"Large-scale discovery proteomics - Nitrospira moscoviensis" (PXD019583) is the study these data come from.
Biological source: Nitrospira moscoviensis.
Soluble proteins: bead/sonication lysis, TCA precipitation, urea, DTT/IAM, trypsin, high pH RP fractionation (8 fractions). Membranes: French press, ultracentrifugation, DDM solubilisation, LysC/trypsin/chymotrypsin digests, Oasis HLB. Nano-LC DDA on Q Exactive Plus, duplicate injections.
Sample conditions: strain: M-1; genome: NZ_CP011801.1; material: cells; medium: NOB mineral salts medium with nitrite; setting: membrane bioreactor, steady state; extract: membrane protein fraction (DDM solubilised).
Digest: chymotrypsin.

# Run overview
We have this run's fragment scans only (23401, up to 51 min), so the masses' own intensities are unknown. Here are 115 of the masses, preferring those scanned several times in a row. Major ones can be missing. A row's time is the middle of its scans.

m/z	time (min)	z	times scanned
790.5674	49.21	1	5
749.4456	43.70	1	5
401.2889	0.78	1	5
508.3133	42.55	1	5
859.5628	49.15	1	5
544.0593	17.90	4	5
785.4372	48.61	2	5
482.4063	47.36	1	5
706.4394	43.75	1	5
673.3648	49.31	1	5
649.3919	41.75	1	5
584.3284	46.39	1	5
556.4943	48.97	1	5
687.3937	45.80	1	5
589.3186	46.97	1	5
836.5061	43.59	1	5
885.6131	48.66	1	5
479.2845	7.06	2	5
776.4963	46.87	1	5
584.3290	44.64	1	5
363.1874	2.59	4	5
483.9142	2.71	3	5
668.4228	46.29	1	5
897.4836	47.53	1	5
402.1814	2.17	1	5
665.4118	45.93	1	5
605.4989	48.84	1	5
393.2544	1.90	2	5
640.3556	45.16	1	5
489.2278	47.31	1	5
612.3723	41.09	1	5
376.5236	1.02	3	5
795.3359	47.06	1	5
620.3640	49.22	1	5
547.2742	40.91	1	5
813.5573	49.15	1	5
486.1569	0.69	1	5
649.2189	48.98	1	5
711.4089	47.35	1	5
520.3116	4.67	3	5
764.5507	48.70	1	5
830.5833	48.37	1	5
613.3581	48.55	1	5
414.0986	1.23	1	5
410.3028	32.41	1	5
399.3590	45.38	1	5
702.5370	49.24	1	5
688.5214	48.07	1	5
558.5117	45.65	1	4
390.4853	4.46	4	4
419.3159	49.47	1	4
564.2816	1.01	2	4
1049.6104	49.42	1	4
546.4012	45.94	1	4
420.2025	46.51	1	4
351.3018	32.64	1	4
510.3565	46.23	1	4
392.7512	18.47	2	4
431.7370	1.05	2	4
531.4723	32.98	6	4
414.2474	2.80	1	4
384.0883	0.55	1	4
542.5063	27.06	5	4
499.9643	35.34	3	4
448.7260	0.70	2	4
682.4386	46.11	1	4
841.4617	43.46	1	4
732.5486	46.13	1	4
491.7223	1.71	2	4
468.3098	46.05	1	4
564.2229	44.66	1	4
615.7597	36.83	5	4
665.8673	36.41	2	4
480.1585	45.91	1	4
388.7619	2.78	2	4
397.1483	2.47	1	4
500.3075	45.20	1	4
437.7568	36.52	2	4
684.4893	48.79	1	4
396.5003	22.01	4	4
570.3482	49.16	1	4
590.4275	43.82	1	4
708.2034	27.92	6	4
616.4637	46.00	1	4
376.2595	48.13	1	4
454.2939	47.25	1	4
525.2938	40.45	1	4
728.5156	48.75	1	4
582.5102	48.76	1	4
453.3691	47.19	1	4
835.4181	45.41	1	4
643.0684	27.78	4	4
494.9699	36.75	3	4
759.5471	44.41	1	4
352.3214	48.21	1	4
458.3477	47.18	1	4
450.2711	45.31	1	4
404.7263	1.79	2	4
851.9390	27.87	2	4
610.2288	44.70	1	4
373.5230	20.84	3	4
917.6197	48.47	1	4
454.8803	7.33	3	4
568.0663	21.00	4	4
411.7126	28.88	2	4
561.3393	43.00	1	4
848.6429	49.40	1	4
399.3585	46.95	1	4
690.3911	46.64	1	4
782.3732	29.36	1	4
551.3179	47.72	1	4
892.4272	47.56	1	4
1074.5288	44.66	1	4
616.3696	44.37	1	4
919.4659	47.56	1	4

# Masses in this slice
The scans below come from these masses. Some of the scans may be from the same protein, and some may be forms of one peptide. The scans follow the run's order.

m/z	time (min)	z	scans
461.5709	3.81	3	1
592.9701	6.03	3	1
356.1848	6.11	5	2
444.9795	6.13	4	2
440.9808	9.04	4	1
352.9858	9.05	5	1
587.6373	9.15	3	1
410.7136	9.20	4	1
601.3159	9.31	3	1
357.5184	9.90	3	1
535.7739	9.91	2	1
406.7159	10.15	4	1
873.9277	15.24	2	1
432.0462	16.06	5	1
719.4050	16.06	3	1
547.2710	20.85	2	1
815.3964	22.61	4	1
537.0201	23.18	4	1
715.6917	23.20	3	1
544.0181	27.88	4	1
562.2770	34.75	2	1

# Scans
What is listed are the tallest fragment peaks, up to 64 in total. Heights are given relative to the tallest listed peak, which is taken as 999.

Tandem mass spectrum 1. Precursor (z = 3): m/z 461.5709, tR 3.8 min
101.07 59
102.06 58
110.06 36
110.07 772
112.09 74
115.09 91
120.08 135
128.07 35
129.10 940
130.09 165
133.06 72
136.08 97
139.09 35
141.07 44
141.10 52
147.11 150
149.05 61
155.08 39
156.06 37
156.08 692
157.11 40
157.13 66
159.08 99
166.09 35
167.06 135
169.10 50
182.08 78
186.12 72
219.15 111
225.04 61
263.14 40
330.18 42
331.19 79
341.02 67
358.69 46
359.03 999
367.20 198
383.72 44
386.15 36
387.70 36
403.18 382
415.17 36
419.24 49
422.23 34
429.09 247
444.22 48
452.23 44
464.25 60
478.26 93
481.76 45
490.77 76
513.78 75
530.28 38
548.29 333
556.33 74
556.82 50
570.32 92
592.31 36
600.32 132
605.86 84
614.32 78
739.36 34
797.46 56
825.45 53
Sequences that fit:
1. RMDKRTPGVGEH [more likely than not]
Protein: Putative Nitrite oxidoreductase, alpha subunit (NITMOv2_4538, A0A0K2GJY5), if the peptide is right
Assigned peaks: [(156.08, "y1"), (490.77, "y9^2+"), (548.29, "y10^2+"), (403.18, "b3"), (614.32, "b11^2+"), (481.76, "y9-H2O^2+"), (386.15, "b3-NH3"), (102.06, "Imm-E"), (110.07, "Imm-H"), (112.09, "Imm-R-NH3")]

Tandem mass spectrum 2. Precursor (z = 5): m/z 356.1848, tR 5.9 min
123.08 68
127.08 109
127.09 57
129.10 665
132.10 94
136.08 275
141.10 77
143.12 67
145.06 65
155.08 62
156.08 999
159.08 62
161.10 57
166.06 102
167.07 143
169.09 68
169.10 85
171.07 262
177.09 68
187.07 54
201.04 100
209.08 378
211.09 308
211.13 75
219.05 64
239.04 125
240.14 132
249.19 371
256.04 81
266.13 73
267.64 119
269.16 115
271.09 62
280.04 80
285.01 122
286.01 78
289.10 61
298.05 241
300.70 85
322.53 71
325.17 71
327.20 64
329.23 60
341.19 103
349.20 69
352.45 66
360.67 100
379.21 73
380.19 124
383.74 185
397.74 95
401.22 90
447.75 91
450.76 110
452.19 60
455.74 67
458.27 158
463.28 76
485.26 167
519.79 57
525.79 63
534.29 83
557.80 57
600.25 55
Sequences that fit:
1. RM[Oxidation]DKRTPGVGEHQLH [highly likely]
Protein: Putative Nitrite oxidoreductase, alpha subunit (NITMOv2_4538, A0A0K2GJY5)
Assigned peaks: [(156.08, "y1"), (269.16, "y2"), (534.29, "y4"), (267.64, "y4^2+"), (360.67, "y6^2+"), (325.17, "y9^3+"), (557.80, "b10^2+"), (379.21, "y3-H2O"), (380.19, "y3-NH3"), (452.19, "internal GEHQ")]

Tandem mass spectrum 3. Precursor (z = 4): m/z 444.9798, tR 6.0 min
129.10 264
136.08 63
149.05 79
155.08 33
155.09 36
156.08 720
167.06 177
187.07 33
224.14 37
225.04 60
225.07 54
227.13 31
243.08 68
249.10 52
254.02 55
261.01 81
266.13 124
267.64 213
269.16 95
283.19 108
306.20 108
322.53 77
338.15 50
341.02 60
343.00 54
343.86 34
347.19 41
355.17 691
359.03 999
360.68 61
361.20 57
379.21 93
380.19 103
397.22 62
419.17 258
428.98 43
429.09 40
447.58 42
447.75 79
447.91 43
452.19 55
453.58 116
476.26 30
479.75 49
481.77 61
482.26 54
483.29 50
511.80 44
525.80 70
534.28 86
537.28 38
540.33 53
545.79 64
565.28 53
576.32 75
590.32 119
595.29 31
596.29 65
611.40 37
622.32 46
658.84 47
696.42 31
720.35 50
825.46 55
Same neutral mass as scan 2, in a different charge state and at about the same time. Recurring here: that scan's y1, y2, y4, y4^2+ and y6^2+.
Sequences that fit:
1. RM[Oxidation]DKRTPGVGEHQLH [almost certain]
Protein: Putative Nitrite oxidoreductase, alpha subunit (NITMOv2_4538, A0A0K2GJY5)
Assigned peaks: [(156.08, "y1"), (269.16, "y2"), (397.22, "y3"), (534.28, "y4"), (267.64, "y4^2+"), (720.35, "y6"), (360.68, "y6^2+"), (453.58, "y12^3+"), (419.17, "b3"), (479.75, "b8^2+"), (622.32, "b11^2+"), (379.21, "y3-H2O"), (380.19, "y3-NH3"), (355.17, "b3-CH4SO"), (428.98, "prec-CH4SO^4+"), (452.19, "internal GEHQ")]

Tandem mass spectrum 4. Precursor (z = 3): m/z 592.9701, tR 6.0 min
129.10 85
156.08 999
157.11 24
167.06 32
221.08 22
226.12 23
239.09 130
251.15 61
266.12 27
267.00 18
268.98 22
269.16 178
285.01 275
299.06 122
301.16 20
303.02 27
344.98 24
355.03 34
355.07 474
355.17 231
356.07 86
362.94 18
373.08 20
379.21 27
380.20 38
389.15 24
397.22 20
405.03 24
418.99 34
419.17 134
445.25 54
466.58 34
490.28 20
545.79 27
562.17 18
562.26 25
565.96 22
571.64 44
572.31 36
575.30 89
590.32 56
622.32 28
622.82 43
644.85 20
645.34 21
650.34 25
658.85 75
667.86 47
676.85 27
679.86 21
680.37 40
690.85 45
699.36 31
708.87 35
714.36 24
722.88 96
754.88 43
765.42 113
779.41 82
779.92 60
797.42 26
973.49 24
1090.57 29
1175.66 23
The same neutral mass as scan 3, at another charge and at about the same time. Recurring here: that scan's b3, b11^2+, y1, y2 and y3.
Sequences that fit:
1. RM[Oxidation]DKRTPGVGEHQLH [highly likely]
Protein: Putative Nitrite oxidoreductase, alpha subunit (NITMOv2_4538, A0A0K2GJY5)
Assigned peaks: [(156.08, "y1"), (269.16, "y2"), (397.22, "y3"), (973.49, "y9"), (679.86, "y12^2+"), (419.17, "b3"), (622.32, "b11^2+"), (690.85, "b12^2+"), (754.88, "b13^2+"), (251.15, "y2-H2O"), (379.21, "y3-H2O"), (380.20, "y3-NH3"), (355.17, "b3-CH4SO"), (571.64, "prec-CH4SO^3+"), (622.82, "b11^2+ iso1")]

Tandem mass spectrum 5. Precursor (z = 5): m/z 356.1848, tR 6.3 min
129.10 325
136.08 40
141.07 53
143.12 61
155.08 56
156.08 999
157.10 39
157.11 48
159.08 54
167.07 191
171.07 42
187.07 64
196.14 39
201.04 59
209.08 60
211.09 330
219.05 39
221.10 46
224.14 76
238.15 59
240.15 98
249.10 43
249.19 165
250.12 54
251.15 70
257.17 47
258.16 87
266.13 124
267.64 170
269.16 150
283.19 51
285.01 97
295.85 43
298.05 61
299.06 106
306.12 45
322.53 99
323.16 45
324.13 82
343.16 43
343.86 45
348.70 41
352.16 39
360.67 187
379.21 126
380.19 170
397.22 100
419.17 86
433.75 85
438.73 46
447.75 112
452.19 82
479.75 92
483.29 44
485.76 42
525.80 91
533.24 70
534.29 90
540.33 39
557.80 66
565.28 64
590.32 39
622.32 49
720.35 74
Same precursor as scan 2 and at about the same time. The peaks in common include scan 2's b10^2+, y1, y2, y4, y4^2+ and y6^2+.
Sequences that fit:
1. RM[Oxidation]DKRTPGVGEHQLH [almost certain]
Protein: Putative Nitrite oxidoreductase, alpha subunit (NITMOv2_4538, A0A0K2GJY5)
Assigned peaks: [(156.08, "y1"), (269.16, "y2"), (397.22, "y3"), (534.29, "y4"), (267.64, "y4^2+"), (720.35, "y6"), (360.67, "y6^2+"), (438.73, "y8^2+"), (419.17, "b3"), (479.75, "b8^2+"), (557.80, "b10^2+"), (622.32, "b11^2+"), (251.15, "y2-H2O"), (379.21, "y3-H2O"), (380.19, "y3-NH3"), (323.16, "y5-H2O^2+"), (352.16, "y6-NH3^2+"), (240.15, "b2-CH4SO"), (306.12, "internal GEH-H2O"), (324.13, "internal GEH")]

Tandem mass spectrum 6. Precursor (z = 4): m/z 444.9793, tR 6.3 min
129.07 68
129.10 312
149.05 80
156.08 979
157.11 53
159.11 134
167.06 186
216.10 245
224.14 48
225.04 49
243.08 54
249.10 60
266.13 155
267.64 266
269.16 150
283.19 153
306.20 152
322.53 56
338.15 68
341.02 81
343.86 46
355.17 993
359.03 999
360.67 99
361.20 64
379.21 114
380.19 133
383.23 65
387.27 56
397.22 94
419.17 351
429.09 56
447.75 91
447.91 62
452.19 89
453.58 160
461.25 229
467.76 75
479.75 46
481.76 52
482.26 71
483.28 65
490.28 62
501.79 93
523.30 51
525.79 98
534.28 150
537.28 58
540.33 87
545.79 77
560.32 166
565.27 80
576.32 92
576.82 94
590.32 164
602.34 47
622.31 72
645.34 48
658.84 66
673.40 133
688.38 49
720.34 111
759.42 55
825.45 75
The same neutral mass as scan 4, at another charge and at about the same time. Shared peaks include scan 4's b3, b11^2+, y1, y2 and y3.
Sequences that fit:
1. RM[Oxidation]DKRTPGVGEHQLH [almost certain]
Protein: Putative Nitrite oxidoreductase, alpha subunit (NITMOv2_4538, A0A0K2GJY5)
Assigned peaks: [(156.08, "y1"), (269.16, "y2"), (397.22, "y3"), (534.28, "y4"), (267.64, "y4^2+"), (720.34, "y6"), (360.67, "y6^2+"), (453.58, "y12^3+"), (419.17, "b3"), (479.75, "b8^2+"), (622.31, "b11^2+"), (379.21, "y3-H2O"), (380.19, "y3-NH3"), (355.17, "b3-CH4SO"), (452.19, "internal GEHQ")]

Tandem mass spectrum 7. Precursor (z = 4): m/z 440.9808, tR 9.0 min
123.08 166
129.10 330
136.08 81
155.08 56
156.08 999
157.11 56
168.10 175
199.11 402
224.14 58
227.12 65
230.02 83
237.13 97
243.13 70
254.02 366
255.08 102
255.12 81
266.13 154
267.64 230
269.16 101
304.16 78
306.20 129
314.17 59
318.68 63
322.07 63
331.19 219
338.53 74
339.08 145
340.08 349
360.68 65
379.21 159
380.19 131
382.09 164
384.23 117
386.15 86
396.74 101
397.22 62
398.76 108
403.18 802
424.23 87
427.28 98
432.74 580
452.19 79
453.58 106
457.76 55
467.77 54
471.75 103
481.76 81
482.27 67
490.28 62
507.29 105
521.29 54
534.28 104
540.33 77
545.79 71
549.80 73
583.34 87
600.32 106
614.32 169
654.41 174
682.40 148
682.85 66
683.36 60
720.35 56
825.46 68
Against scan 2, this peptide measures about 15.99 Da lighter. Recurring here: scan 2's y1, y2, y4, y4^2+ and y6^2+. Moved by the same mass, divided by the ion's charge: scan 2's b10^2+ to 549.80.
Sequences that fit:
1. RMDKRTPGVGEHQLH [almost certain]
Protein: Putative Nitrite oxidoreductase, alpha subunit (NITMOv2_4538, A0A0K2GJY5)
Assigned peaks: [(156.08, "y1"), (269.16, "y2"), (397.22, "y3"), (534.28, "y4"), (267.64, "y4^2+"), (720.35, "y6"), (360.68, "y6^2+"), (453.58, "y12^3+"), (403.18, "b3"), (471.75, "b8^2+"), (521.29, "b9^2+"), (549.80, "b10^2+"), (614.32, "b11^2+"), (682.85, "b12^2+"), (379.21, "y3-H2O"), (380.19, "y3-NH3"), (386.15, "b3-NH3"), (452.19, "internal GEHQ")]

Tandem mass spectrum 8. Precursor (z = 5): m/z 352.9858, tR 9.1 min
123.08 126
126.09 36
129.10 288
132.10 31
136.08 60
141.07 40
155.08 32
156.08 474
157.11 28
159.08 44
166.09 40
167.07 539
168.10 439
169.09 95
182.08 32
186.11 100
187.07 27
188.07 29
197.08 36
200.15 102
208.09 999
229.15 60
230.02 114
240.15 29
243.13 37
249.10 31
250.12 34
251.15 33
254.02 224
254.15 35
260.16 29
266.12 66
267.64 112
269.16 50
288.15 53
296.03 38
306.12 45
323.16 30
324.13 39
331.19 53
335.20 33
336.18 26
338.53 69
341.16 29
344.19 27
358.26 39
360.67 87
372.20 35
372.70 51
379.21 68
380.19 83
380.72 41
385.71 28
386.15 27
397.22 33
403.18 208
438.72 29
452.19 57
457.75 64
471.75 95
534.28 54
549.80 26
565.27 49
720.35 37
Same neutral mass as scan 7, at another charge and at about the same time. Recurring here: that scan's b10^2+, y1, y2, y3, y4, y4^2+, y6 and y6^2+.
Sequences that fit:
1. RMDKRTPGVGEHQLH [almost certain]
Protein: Putative Nitrite oxidoreductase, alpha subunit (NITMOv2_4538, A0A0K2GJY5)
Assigned peaks: [(156.08, "y1"), (269.16, "y2"), (397.22, "y3"), (534.28, "y4"), (267.64, "y4^2+"), (720.35, "y6"), (360.67, "y6^2+"), (438.72, "y8^2+"), (288.15, "b2"), (403.18, "b3"), (344.19, "b5^2+"), (471.75, "b8^2+"), (549.80, "b10^2+"), (251.15, "y2-H2O"), (379.21, "y3-H2O"), (380.19, "y3-NH3"), (323.16, "y5-H2O^2+"), (386.15, "b3-NH3"), (385.71, "b6-H2O^2+"), (260.16, "a2"), (306.12, "internal GEH-H2O"), (324.13, "internal GEH"), (452.19, "internal GEHQ")]

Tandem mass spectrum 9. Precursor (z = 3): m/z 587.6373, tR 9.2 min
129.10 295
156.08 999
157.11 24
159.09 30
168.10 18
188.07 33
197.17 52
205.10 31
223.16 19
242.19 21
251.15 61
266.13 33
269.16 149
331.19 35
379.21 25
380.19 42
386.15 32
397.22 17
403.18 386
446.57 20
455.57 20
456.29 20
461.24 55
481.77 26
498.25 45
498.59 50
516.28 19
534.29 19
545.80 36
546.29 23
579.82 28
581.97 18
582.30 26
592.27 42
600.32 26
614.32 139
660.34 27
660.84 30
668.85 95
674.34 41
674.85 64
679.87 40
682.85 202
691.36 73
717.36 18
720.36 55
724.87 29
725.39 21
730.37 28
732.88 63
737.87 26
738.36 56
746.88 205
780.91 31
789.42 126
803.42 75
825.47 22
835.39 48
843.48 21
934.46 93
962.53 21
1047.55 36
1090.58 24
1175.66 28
The same neutral mass as scan 8, at another charge and at about the same time. Shared peaks include that scan's b3, y1, y2 and y3.
Sequences that fit:
1. RMDKRTPGVGEHQLH [highly likely]
Protein: Putative Nitrite oxidoreductase, alpha subunit (NITMOv2_4538, A0A0K2GJY5)
Assigned peaks: [(156.08, "y1"), (269.16, "y2"), (397.22, "y3"), (679.87, "y12^2+"), (403.18, "b3"), (614.32, "b11^2+"), (682.85, "b12^2+"), (746.88, "b13^2+"), (803.42, "b14^2+"), (251.15, "y2-H2O"), (379.21, "y3-H2O"), (380.19, "y3-NH3"), (386.15, "b3-NH3"), (674.34, "b12-NH3^2+"), (737.87, "b13-H2O^2+"), (738.36, "b13-NH3^2+"), (266.13, "internal HQ"), (674.85, "b12-NH3^2+ iso1")]

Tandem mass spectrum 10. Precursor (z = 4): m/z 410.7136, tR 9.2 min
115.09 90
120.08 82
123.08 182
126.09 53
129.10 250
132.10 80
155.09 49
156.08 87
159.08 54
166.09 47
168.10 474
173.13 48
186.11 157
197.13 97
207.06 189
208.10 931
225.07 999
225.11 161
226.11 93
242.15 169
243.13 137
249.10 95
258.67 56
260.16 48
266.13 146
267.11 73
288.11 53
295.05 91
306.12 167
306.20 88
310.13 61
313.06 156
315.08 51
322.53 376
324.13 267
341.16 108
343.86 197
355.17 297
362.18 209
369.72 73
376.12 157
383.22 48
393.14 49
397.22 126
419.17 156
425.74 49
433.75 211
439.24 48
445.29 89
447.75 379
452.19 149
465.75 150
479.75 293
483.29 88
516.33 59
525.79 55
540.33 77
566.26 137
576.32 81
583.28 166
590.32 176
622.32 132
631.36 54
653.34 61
Against scan 5, this peptide measures about 137.06 Da lighter. The peaks in common include that scan's b3, b8^2+ and b11^2+. Shifted by that mass: scan 5's y2 to 132.10 (y1 here), y3 to 260.16 (y2 here), y4 to 397.22 (y3 here), y6 to 583.28 (y5 here).
Sequences that fit:
1. RM[Oxidation]DKRTPGVGEHQL [highly likely]
Protein: Putative Nitrite oxidoreductase, alpha subunit (NITMOv2_4538, A0A0K2GJY5)
Assigned peaks: [(132.10, "y1"), (260.16, "y2"), (397.22, "y3"), (583.28, "y5"), (419.17, "b3"), (479.75, "b8^2+"), (622.32, "b11^2+"), (242.15, "y2-H2O"), (243.13, "y2-NH3"), (566.26, "y5-NH3"), (355.17, "b3-CH4SO")]

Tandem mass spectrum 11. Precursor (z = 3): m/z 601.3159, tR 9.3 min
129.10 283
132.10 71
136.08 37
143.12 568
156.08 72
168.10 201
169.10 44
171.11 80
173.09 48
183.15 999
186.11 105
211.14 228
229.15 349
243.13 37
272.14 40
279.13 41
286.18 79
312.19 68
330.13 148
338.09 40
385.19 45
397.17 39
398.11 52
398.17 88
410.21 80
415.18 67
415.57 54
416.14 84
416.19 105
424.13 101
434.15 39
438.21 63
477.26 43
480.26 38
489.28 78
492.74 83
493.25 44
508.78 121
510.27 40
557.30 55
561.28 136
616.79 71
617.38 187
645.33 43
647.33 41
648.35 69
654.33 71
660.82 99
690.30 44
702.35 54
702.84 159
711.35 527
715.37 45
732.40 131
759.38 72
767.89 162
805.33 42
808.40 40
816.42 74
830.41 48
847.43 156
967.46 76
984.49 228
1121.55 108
Sequences that fit:
1. GIPITAQHHDDKTVRN [almost certain]
Protein: Putative Nitrite oxidoreductase, alpha subunit (NITMOv2_4538, A0A0K2GJY5)
Assigned peaks: [(489.28, "y4"), (617.38, "y5"), (732.40, "y6"), (847.43, "y7"), (984.49, "y8"), (492.74, "y8^2+"), (1121.55, "y9"), (561.28, "y9^2+"), (660.82, "y11^2+"), (711.35, "y12^2+"), (767.89, "y13^2+"), (816.42, "y14^2+"), (171.11, "b2"), (272.14, "y2-NH3"), (715.37, "y6-NH3"), (830.41, "y7-NH3"), (967.46, "y8-NH3"), (616.79, "y10-NH3^2+"), (702.35, "y12-H2O^2+"), (702.84, "y12-NH3^2+"), (759.38, "y13-NH3^2+"), (143.12, "a2"), (173.09, "internal TA"), (183.15, "internal IP-CO"), (211.14, "internal IP"), (286.18, "internal ITA"), (312.19, "internal PIT"), (438.21, "internal TAQH"), (648.35, "internal PITAQH")]

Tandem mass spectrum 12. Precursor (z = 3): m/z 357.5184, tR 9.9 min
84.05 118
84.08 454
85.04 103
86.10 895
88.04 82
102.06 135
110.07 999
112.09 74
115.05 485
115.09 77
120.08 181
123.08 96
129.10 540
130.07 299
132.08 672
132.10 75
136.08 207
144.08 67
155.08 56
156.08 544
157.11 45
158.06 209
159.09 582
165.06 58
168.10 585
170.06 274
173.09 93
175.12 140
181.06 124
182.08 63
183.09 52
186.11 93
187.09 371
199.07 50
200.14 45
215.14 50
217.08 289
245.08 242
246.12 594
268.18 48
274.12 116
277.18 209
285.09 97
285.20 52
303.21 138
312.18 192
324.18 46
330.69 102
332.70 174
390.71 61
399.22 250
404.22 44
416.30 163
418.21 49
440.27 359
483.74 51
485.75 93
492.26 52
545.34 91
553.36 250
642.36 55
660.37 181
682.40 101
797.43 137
Sequences that fit:
1. SWDEIKRH [almost certain]
Protein: Putative Nitrite oxidoreductase, alpha subunit (NITMOv2_4538, A0A0K2GJY5)
Assigned peaks: [(156.08, "y1"), (312.18, "y2"), (440.27, "y3"), (553.36, "y4"), (277.18, "y4^2+"), (682.40, "y5"), (797.43, "y6"), (399.22, "y6^2+"), (492.26, "y7^2+"), (274.12, "b2"), (332.70, "y5-H2O^2+"), (390.71, "y6-NH3^2+"), (483.74, "y7-NH3^2+"), (246.12, "a2"), (217.08, "internal DE-CO"), (245.08, "internal DE"), (285.20, "internal KR"), (84.05, "Imm-E-H2O"), (84.08, "Imm-K-NH3"), (86.10, "Imm-L/I"), (88.04, "Imm-D"), (102.06, "Imm-E"), (110.07, "Imm-H"), (112.09, "Imm-R-NH3"), (159.09, "Imm-W")]

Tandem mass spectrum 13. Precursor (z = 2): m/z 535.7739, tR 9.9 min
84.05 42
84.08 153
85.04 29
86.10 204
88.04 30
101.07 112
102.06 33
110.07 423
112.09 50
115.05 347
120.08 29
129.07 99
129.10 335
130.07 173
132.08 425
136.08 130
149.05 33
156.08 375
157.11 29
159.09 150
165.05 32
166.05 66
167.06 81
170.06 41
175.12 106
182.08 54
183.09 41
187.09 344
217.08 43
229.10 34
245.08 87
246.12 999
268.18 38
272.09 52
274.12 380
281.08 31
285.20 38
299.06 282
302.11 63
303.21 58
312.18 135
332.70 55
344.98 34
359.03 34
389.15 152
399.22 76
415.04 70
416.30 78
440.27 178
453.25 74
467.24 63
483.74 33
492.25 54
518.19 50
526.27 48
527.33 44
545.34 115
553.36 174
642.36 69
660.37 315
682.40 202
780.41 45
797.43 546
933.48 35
Same neutral mass as scan 12, at another charge and at about the same time. Shared peaks include scan 12's y1, y2, y3, y4, y5, y6, y6^2+ and y7^2+.
Sequences that fit:
1. SWDEIKRH [almost certain]
Protein: Putative Nitrite oxidoreductase, alpha subunit (NITMOv2_4538, A0A0K2GJY5)
Assigned peaks: [(156.08, "y1"), (312.18, "y2"), (440.27, "y3"), (553.36, "y4"), (682.40, "y5"), (797.43, "y6"), (399.22, "y6^2+"), (492.25, "y7^2+"), (274.12, "b2"), (389.15, "b3"), (518.19, "b4"), (332.70, "y5-H2O^2+"), (780.41, "y6-NH3"), (483.74, "y7-NH3^2+"), (246.12, "a2"), (217.08, "internal DE-CO"), (245.08, "internal DE"), (285.20, "internal KR"), (302.11, "internal WD"), (527.33, "internal EIKR"), (84.05, "Imm-E-H2O"), (84.08, "Imm-K-NH3"), (86.10, "Imm-L/I"), (88.04, "Imm-D"), (102.06, "Imm-E"), (110.07, "Imm-H"), (112.09, "Imm-R-NH3"), (159.09, "Imm-W")]

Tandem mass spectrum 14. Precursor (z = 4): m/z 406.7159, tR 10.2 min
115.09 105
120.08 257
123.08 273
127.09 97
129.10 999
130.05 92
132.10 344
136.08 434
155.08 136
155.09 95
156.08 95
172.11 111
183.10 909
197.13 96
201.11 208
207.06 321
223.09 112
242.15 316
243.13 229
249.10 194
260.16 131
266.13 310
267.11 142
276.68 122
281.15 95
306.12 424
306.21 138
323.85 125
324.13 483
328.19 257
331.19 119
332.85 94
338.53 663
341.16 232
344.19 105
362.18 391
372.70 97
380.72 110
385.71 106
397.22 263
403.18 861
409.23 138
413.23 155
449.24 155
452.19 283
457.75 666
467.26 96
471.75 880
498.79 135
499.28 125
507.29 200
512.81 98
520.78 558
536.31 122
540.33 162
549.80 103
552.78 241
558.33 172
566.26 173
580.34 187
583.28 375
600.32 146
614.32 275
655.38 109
Relative to scan 10, this peptide measures about 15.99 Da lighter. Recurring here: scan 10's y1, y2, y3 and y5. Moved by the same mass, divided by the ion's charge: that scan's b3 to 403.18, b8^2+ to 471.75, b11^2+ to 614.32.
Sequences that fit:
1. RMDKRTPGVGEHQL [almost certain]
Protein: Putative Nitrite oxidoreductase, alpha subunit (NITMOv2_4538, A0A0K2GJY5)
Assigned peaks: [(132.10, "y1"), (260.16, "y2"), (397.22, "y3"), (583.28, "y5"), (403.18, "b3"), (344.19, "b5^2+"), (471.75, "b8^2+"), (549.80, "b10^2+"), (614.32, "b11^2+"), (242.15, "y2-H2O"), (243.13, "y2-NH3"), (566.26, "y5-NH3"), (385.71, "b6-H2O^2+"), (306.12, "internal GEH-H2O"), (324.13, "internal GEH"), (452.19, "internal GEHQ")]

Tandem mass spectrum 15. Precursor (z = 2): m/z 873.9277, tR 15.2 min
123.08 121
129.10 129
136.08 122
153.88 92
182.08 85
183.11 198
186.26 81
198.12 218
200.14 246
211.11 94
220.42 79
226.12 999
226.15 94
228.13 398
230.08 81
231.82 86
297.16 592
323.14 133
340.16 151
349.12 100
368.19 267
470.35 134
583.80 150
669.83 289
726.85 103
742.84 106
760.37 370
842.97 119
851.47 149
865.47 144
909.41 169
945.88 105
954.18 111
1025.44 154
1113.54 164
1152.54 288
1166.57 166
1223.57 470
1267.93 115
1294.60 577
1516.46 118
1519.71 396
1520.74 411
Sequences that fit:
1. INPQAAKDRGINDGDY [highly likely]
Protein: Putative Nitrite oxidoreductase, alpha subunit (NITMOv2_4538, A0A0K2GJY5)
Assigned peaks: [(182.08, "y1"), (909.41, "y8"), (1152.54, "y10"), (1223.57, "y11"), (1294.60, "y12"), (1519.71, "y14"), (760.37, "y14^2+"), (228.13, "b2"), (211.11, "b2-NH3"), (200.14, "a2"), (297.16, "internal PQA"), (340.16, "internal NPQ"), (368.19, "internal PQAA"), (136.08, "Imm-Y")]

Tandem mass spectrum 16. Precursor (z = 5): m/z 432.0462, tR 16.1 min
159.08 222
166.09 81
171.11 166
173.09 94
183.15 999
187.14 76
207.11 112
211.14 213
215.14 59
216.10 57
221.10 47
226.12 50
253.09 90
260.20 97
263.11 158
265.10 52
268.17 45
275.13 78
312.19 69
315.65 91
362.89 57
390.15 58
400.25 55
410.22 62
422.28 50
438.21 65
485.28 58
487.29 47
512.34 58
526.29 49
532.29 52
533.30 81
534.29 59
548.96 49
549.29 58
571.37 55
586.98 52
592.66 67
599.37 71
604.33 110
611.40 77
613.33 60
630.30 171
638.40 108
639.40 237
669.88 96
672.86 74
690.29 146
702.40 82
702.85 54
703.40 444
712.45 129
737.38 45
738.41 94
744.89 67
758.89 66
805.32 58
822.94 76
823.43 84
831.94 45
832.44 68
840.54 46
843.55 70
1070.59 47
Against scan 11, this peptide measures about 354.27 Da heavier. Recurring here: that scan's b2. Moved by the same mass, divided by the ion's charge: that scan's y4 to 843.55 (y7 here), y8^2+ to 669.88 (y11^2+ here), y9^2+ to 738.41 (y12^2+ here).
Sequences that fit:
1. GIPITAQHHDDKTVRNIKL [highly likely]
Protein: Putative Nitrite oxidoreductase, alpha subunit (NITMOv2_4538, A0A0K2GJY5)
Assigned peaks: [(260.20, "y2"), (187.14, "y3^2+"), (843.55, "y7"), (422.28, "y7^2+"), (362.89, "y9^3+"), (669.88, "y11^2+"), (738.41, "y12^2+"), (592.66, "y15^3+"), (171.11, "b2"), (268.17, "b3")]

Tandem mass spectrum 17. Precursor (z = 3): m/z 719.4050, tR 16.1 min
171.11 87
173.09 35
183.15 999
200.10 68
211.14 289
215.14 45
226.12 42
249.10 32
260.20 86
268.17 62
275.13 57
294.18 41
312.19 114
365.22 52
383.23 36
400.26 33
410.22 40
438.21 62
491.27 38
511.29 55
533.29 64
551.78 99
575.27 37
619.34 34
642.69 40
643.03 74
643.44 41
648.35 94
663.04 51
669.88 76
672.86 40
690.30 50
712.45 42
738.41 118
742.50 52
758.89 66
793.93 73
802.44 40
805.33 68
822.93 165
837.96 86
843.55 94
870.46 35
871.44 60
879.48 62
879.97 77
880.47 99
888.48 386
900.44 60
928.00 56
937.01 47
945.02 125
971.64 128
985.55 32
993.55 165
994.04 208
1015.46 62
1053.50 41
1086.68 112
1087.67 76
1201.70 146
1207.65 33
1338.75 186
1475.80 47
The same neutral mass as scan 16, at another charge and at about the same time. The peaks in common include that scan's b2, b3, y2, y7, y11^2+ and y12^2+.
Sequences that fit:
1. GIPITAQHHDDKTVRNIKL [almost certain]
Protein: Putative Nitrite oxidoreductase, alpha subunit (NITMOv2_4538, A0A0K2GJY5)
Assigned peaks: [(260.20, "y2"), (643.44, "y5"), (742.50, "y6"), (843.55, "y7"), (971.64, "y8"), (1086.68, "y9"), (1201.70, "y10"), (1338.75, "y11"), (669.88, "y11^2+"), (1475.80, "y12"), (738.41, "y12^2+"), (802.44, "y13^2+"), (837.96, "y14^2+"), (888.48, "y15^2+"), (945.02, "y16^2+"), (993.55, "y17^2+"), (171.11, "b2"), (268.17, "b3"), (793.93, "y13-NH3^2+"), (879.48, "y15-H2O^2+"), (879.97, "y15-NH3^2+"), (1053.50, "b10-NH3"), (294.18, "internal PIT-H2O"), (312.19, "internal PIT"), (383.23, "internal PITA"), (438.21, "internal TAQH"), (648.35, "internal PITAQH"), (880.47, "y15-NH3^2+ iso1")]

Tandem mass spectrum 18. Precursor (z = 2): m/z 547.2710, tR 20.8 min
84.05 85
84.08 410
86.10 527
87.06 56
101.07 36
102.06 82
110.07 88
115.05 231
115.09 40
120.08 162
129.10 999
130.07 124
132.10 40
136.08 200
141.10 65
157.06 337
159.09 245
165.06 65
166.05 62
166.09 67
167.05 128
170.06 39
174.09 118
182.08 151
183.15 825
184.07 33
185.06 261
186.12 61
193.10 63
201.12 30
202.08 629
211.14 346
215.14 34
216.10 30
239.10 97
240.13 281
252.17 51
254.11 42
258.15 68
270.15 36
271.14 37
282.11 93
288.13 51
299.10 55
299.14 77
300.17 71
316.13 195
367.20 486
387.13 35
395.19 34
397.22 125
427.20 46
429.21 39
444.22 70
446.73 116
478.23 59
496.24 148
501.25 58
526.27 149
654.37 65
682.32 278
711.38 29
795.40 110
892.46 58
Sequences that fit:
1. SNPLWEKGY [almost certain]
Protein: Putative Nitrite oxidoreductase, alpha subunit (NITMOv2_4538, A0A0K2GJY5)
Assigned peaks: [(182.08, "y1"), (239.10, "y2"), (367.20, "y3"), (496.24, "y4"), (682.32, "y5"), (795.40, "y6"), (892.46, "y7"), (446.73, "y7^2+"), (202.08, "b2"), (299.14, "b3"), (478.23, "y4-H2O"), (184.07, "b2-H2O"), (185.06, "b2-NH3"), (282.11, "b3-NH3"), (395.19, "b4-NH3"), (174.09, "a2"), (271.14, "a3"), (397.22, "internal PLW"), (429.21, "internal LWE"), (444.22, "internal WEK"), (501.25, "internal WEKG"), (526.27, "internal PLWE"), (654.37, "internal PLWEK"), (711.38, "internal PLWEKG"), (84.05, "Imm-E-H2O"), (84.08, "Imm-K-NH3"), (86.10, "Imm-L/I"), (87.06, "Imm-N"), (102.06, "Imm-E"), (136.08, "Imm-Y"), (159.09, "Imm-W")]

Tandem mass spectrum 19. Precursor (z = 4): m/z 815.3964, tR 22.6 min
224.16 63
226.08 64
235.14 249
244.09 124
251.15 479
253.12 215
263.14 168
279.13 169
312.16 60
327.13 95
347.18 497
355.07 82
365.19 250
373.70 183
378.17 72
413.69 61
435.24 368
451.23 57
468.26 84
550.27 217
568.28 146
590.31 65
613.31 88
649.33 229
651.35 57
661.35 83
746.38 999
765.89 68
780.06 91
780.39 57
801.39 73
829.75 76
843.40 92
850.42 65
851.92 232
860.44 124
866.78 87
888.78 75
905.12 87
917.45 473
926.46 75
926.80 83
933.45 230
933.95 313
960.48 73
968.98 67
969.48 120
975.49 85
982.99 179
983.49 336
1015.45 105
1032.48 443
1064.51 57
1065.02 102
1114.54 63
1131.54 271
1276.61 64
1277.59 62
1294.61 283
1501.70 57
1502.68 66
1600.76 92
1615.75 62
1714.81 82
Sequences that fit:
1. HINPQAAKDRGINDGDYVYVDGNPVDRPY [almost certain]
Protein: Putative Nitrite oxidoreductase, alpha subunit (NITMOv2_4538, A0A0K2GJY5)
Assigned peaks: [(279.13, "y2"), (435.24, "y3"), (550.27, "y4"), (649.33, "y5"), (746.38, "y6"), (373.70, "y6^2+"), (860.44, "y7"), (917.45, "y8"), (1032.48, "y9"), (1131.54, "y10"), (1294.61, "y11"), (251.15, "b2"), (365.19, "b3"), (590.31, "b5"), (661.35, "b6"), (975.49, "b9"), (651.35, "b12^2+"), (765.89, "b14^2+"), (851.92, "b16^2+"), (568.28, "b16^3+"), (933.45, "b17^2+"), (982.99, "b18^2+"), (1064.51, "b19^2+"), (843.40, "y7-NH3"), (1015.45, "y9-NH3"), (1114.54, "y10-NH3"), (1276.61, "y11-H2O"), (1277.59, "y11-NH3"), (347.18, "b3-H2O"), (235.14, "internal YV-CO"), (263.14, "internal YV"), (312.16, "internal PVD"), (378.17, "internal DYV"), (468.26, "internal PVDR"), (933.95, "b17^2+ iso1"), (983.49, "b18^2+ iso1"), (1065.02, "b19^2+ iso1")]

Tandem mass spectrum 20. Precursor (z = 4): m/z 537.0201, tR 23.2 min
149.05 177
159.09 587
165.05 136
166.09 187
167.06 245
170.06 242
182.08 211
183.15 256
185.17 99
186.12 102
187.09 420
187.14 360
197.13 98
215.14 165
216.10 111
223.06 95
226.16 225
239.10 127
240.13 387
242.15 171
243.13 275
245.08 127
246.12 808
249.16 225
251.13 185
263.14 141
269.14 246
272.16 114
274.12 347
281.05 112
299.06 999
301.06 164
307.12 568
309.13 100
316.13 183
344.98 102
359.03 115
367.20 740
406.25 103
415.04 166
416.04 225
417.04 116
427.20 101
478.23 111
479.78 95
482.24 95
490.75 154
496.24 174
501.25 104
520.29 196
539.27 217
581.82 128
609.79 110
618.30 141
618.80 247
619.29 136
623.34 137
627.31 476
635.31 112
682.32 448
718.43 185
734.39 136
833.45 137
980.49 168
Against scan 18, this peptide measures about 1051.52 Da heavier. The peaks in common include that scan's y1, y3, y4 and y5.
Sequences that fit:
1. SWDEIKRHSNPLWEKGY [highly likely]
Protein: Putative Nitrite oxidoreductase, alpha subunit (NITMOv2_4538, A0A0K2GJY5)
Assigned peaks: [(182.08, "y1"), (367.20, "y3"), (496.24, "y4"), (682.32, "y5"), (274.12, "b2"), (627.31, "b10^2+"), (478.23, "y4-H2O"), (618.30, "b10-H2O^2+"), (246.12, "a2"), (501.25, "internal WEKG"), (159.09, "Imm-W")]

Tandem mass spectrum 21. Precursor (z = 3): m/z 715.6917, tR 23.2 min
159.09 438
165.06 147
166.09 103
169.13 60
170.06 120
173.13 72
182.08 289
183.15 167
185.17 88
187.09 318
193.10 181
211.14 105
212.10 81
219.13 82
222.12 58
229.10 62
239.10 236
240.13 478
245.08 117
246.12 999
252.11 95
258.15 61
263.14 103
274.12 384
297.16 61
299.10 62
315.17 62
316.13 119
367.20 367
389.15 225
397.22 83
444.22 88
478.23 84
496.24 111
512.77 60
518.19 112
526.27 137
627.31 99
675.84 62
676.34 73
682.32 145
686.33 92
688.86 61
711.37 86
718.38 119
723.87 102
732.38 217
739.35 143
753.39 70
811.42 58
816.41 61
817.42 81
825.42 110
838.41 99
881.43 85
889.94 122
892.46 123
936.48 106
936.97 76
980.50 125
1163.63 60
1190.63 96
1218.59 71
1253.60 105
Same neutral mass as scan 20, in a different charge state and at about the same time. The peaks in common include scan 20's b2, b10^2+, y1, y3, y4 and y5.
Sequences that fit:
1. SWDEIKRHSNPLWEKGY [almost certain]
Protein: Putative Nitrite oxidoreductase, alpha subunit (NITMOv2_4538, A0A0K2GJY5)
Assigned peaks: [(182.08, "y1"), (239.10, "y2"), (367.20, "y3"), (496.24, "y4"), (682.32, "y5"), (892.46, "y7"), (936.48, "y15^2+"), (274.12, "b2"), (389.15, "b3"), (518.19, "b4"), (1253.60, "b10"), (627.31, "b10^2+"), (675.84, "b11^2+"), (732.38, "b12^2+"), (825.42, "b13^2+"), (889.94, "b14^2+"), (478.23, "y4-H2O"), (723.87, "b12-NH3^2+"), (816.41, "b13-H2O^2+"), (881.43, "b14-NH3^2+"), (246.12, "a2"), (183.15, "internal PL-CO"), (211.14, "internal PL"), (212.10, "internal NP"), (240.13, "internal EK-H2O"), (245.08, "internal DE"), (258.15, "internal EK"), (297.16, "internal EKG-H2O"), (315.17, "internal EKG"), (316.13, "internal WE"), (397.22, "internal PLW"), (444.22, "internal WEK"), (526.27, "internal PLWE"), (159.09, "Imm-W"), (676.34, "b11^2+ iso1")]

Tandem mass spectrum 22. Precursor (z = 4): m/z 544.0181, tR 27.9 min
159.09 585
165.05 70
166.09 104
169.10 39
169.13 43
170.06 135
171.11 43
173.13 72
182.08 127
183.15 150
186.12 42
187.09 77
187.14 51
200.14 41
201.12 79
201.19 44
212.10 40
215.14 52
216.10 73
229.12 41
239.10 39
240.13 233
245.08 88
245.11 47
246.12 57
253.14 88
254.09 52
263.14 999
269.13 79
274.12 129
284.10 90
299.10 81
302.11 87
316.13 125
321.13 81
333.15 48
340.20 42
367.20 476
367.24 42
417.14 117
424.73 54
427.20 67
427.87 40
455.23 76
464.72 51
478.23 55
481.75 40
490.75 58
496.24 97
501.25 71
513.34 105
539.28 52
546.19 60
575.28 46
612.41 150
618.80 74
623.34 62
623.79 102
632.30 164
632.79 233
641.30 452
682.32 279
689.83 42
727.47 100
Relative to scan 21, this peptide measures about 27.99 Da heavier. Shared peaks include that scan's y1, y2, y3, y4 and y5. Moved by the same mass, divided by the ion's charge: scan 21's b2 to 302.11, b3 to 417.14, b4 to 546.19, b10^2+ to 641.30, b11^2+ to 689.83.
Sequences that fit:
1. [Formyl]-SWDEIKRHSNPLWEKGY [highly likely]
Protein: Putative Nitrite oxidoreductase, alpha subunit (NITMOv2_4538, A0A0K2GJY5)
Assigned peaks: [(182.08, "y1"), (239.10, "y2"), (367.20, "y3"), (496.24, "y4"), (682.32, "y5"), (302.11, "b2"), (417.14, "b3"), (546.19, "b4"), (641.30, "b10^2+"), (427.87, "b10^3+"), (689.83, "b11^2+"), (478.23, "y4-H2O"), (333.15, "y5-NH3^2+"), (284.10, "b2-H2O"), (575.28, "b9-H2O^2+"), (632.30, "b10-H2O^2+"), (632.79, "b10-NH3^2+"), (274.12, "a2"), (186.12, "internal KG"), (212.10, "internal NP"), (245.08, "internal DE"), (316.13, "internal WE"), (501.25, "internal WEKG"), (159.09, "Imm-W")]

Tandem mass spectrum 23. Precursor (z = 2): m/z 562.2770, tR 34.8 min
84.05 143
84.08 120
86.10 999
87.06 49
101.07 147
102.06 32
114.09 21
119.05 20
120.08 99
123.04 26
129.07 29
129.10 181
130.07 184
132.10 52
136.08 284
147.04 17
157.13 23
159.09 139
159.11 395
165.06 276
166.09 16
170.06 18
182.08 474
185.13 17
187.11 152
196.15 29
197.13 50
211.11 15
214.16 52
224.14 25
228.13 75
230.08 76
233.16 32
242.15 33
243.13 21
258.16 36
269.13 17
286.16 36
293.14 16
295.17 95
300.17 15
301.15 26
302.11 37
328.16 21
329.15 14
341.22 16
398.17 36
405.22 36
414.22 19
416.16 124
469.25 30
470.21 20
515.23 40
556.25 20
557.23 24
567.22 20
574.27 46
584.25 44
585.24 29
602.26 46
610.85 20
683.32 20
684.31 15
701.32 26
Sequences that fit:
1. SVNDWVQIY [highly likely]
Protein: Putative Nitrite oxidoreductase, alpha subunit (NITMOv2_4538, A0A0K2GJY5)
Assigned peaks: [(182.08, "y1"), (295.17, "y2"), (187.11, "b2"), (301.15, "b3"), (602.26, "b5"), (405.22, "y3-H2O"), (398.17, "b4-H2O"), (584.25, "b5-H2O"), (683.32, "b6-H2O"), (159.11, "a2"), (574.27, "a5"), (214.16, "internal QI-CO"), (228.13, "internal VQ"), (230.08, "internal ND"), (242.15, "internal QI"), (258.16, "internal WV-CO"), (286.16, "internal WV"), (302.11, "internal DW"), (329.15, "internal VND"), (341.22, "internal VQI"), (414.22, "internal WVQ"), (416.16, "internal NDW"), (515.23, "internal VNDW"), (84.05, "Imm-Q-NH3"), (86.10, "Imm-L/I"), (87.06, "Imm-N"), (101.07, "Imm-Q"), (136.08, "Imm-Y"), (159.09, "Imm-W")]

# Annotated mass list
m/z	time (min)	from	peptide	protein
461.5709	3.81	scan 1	RMDKRTPGVGEH (uncertain)	Putative Nitrite oxidoreductase, alpha subunit (A0A0K2GJY5), if the peptide is right
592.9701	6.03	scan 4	RM[Oxidation]DKRTPGVGEHQLH	Putative Nitrite oxidoreductase, alpha subunit (A0A0K2GJY5)
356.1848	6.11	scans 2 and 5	RM[Oxidation]DKRTPGVGEHQLH	Putative Nitrite oxidoreductase, alpha subunit (A0A0K2GJY5)
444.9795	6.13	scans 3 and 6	RM[Oxidation]DKRTPGVGEHQLH	Putative Nitrite oxidoreductase, alpha subunit (A0A0K2GJY5)
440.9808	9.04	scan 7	RMDKRTPGVGEHQLH	Putative Nitrite oxidoreductase, alpha subunit (A0A0K2GJY5)
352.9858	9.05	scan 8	RMDKRTPGVGEHQLH	Putative Nitrite oxidoreductase, alpha subunit (A0A0K2GJY5)
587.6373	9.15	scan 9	RMDKRTPGVGEHQLH	Putative Nitrite oxidoreductase, alpha subunit (A0A0K2GJY5)
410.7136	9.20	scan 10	RM[Oxidation]DKRTPGVGEHQL	Putative Nitrite oxidoreductase, alpha subunit (A0A0K2GJY5)
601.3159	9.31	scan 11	GIPITAQHHDDKTVRN	Putative Nitrite oxidoreductase, alpha subunit (A0A0K2GJY5)
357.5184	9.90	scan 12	SWDEIKRH	Putative Nitrite oxidoreductase, alpha subunit (A0A0K2GJY5)
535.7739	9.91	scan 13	SWDEIKRH	Putative Nitrite oxidoreductase, alpha subunit (A0A0K2GJY5)
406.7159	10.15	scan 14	RMDKRTPGVGEHQL	Putative Nitrite oxidoreductase, alpha subunit (A0A0K2GJY5)
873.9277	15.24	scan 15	INPQAAKDRGINDGDY	Putative Nitrite oxidoreductase, alpha subunit (A0A0K2GJY5)
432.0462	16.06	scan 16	GIPITAQHHDDKTVRNIKL	Putative Nitrite oxidoreductase, alpha subunit (A0A0K2GJY5)
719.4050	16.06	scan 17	GIPITAQHHDDKTVRNIKL	Putative Nitrite oxidoreductase, alpha subunit (A0A0K2GJY5)
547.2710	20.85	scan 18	SNPLWEKGY	Putative Nitrite oxidoreductase, alpha subunit (A0A0K2GJY5)
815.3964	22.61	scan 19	HINPQAAKDRGINDGDYVYVDGNPVDRPY	Putative Nitrite oxidoreductase, alpha subunit (A0A0K2GJY5)
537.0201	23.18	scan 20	SWDEIKRHSNPLWEKGY	Putative Nitrite oxidoreductase, alpha subunit (A0A0K2GJY5)
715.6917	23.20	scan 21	SWDEIKRHSNPLWEKGY	Putative Nitrite oxidoreductase, alpha subunit (A0A0K2GJY5)
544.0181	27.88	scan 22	[Formyl]-SWDEIKRHSNPLWEKGY	Putative Nitrite oxidoreductase, alpha subunit (A0A0K2GJY5)
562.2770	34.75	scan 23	SVNDWVQIY	Putative Nitrite oxidoreductase, alpha subunit (A0A0K2GJY5)

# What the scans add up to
- Scans 2, 3, 4, 5, 6, 7, 8, 9, 10, 11, 12, 13, 14, 15, 16, 17, 18, 19, 20, 21, 22 and 23: 10 peptides of Putative Nitrite oxidoreductase, alpha subunit (NITMOv2_4538, A0A0K2GJY5). These scans cover residues 870-905, 923-931 and 940-982 of its 1145 residues. Scan 1 may belong here too.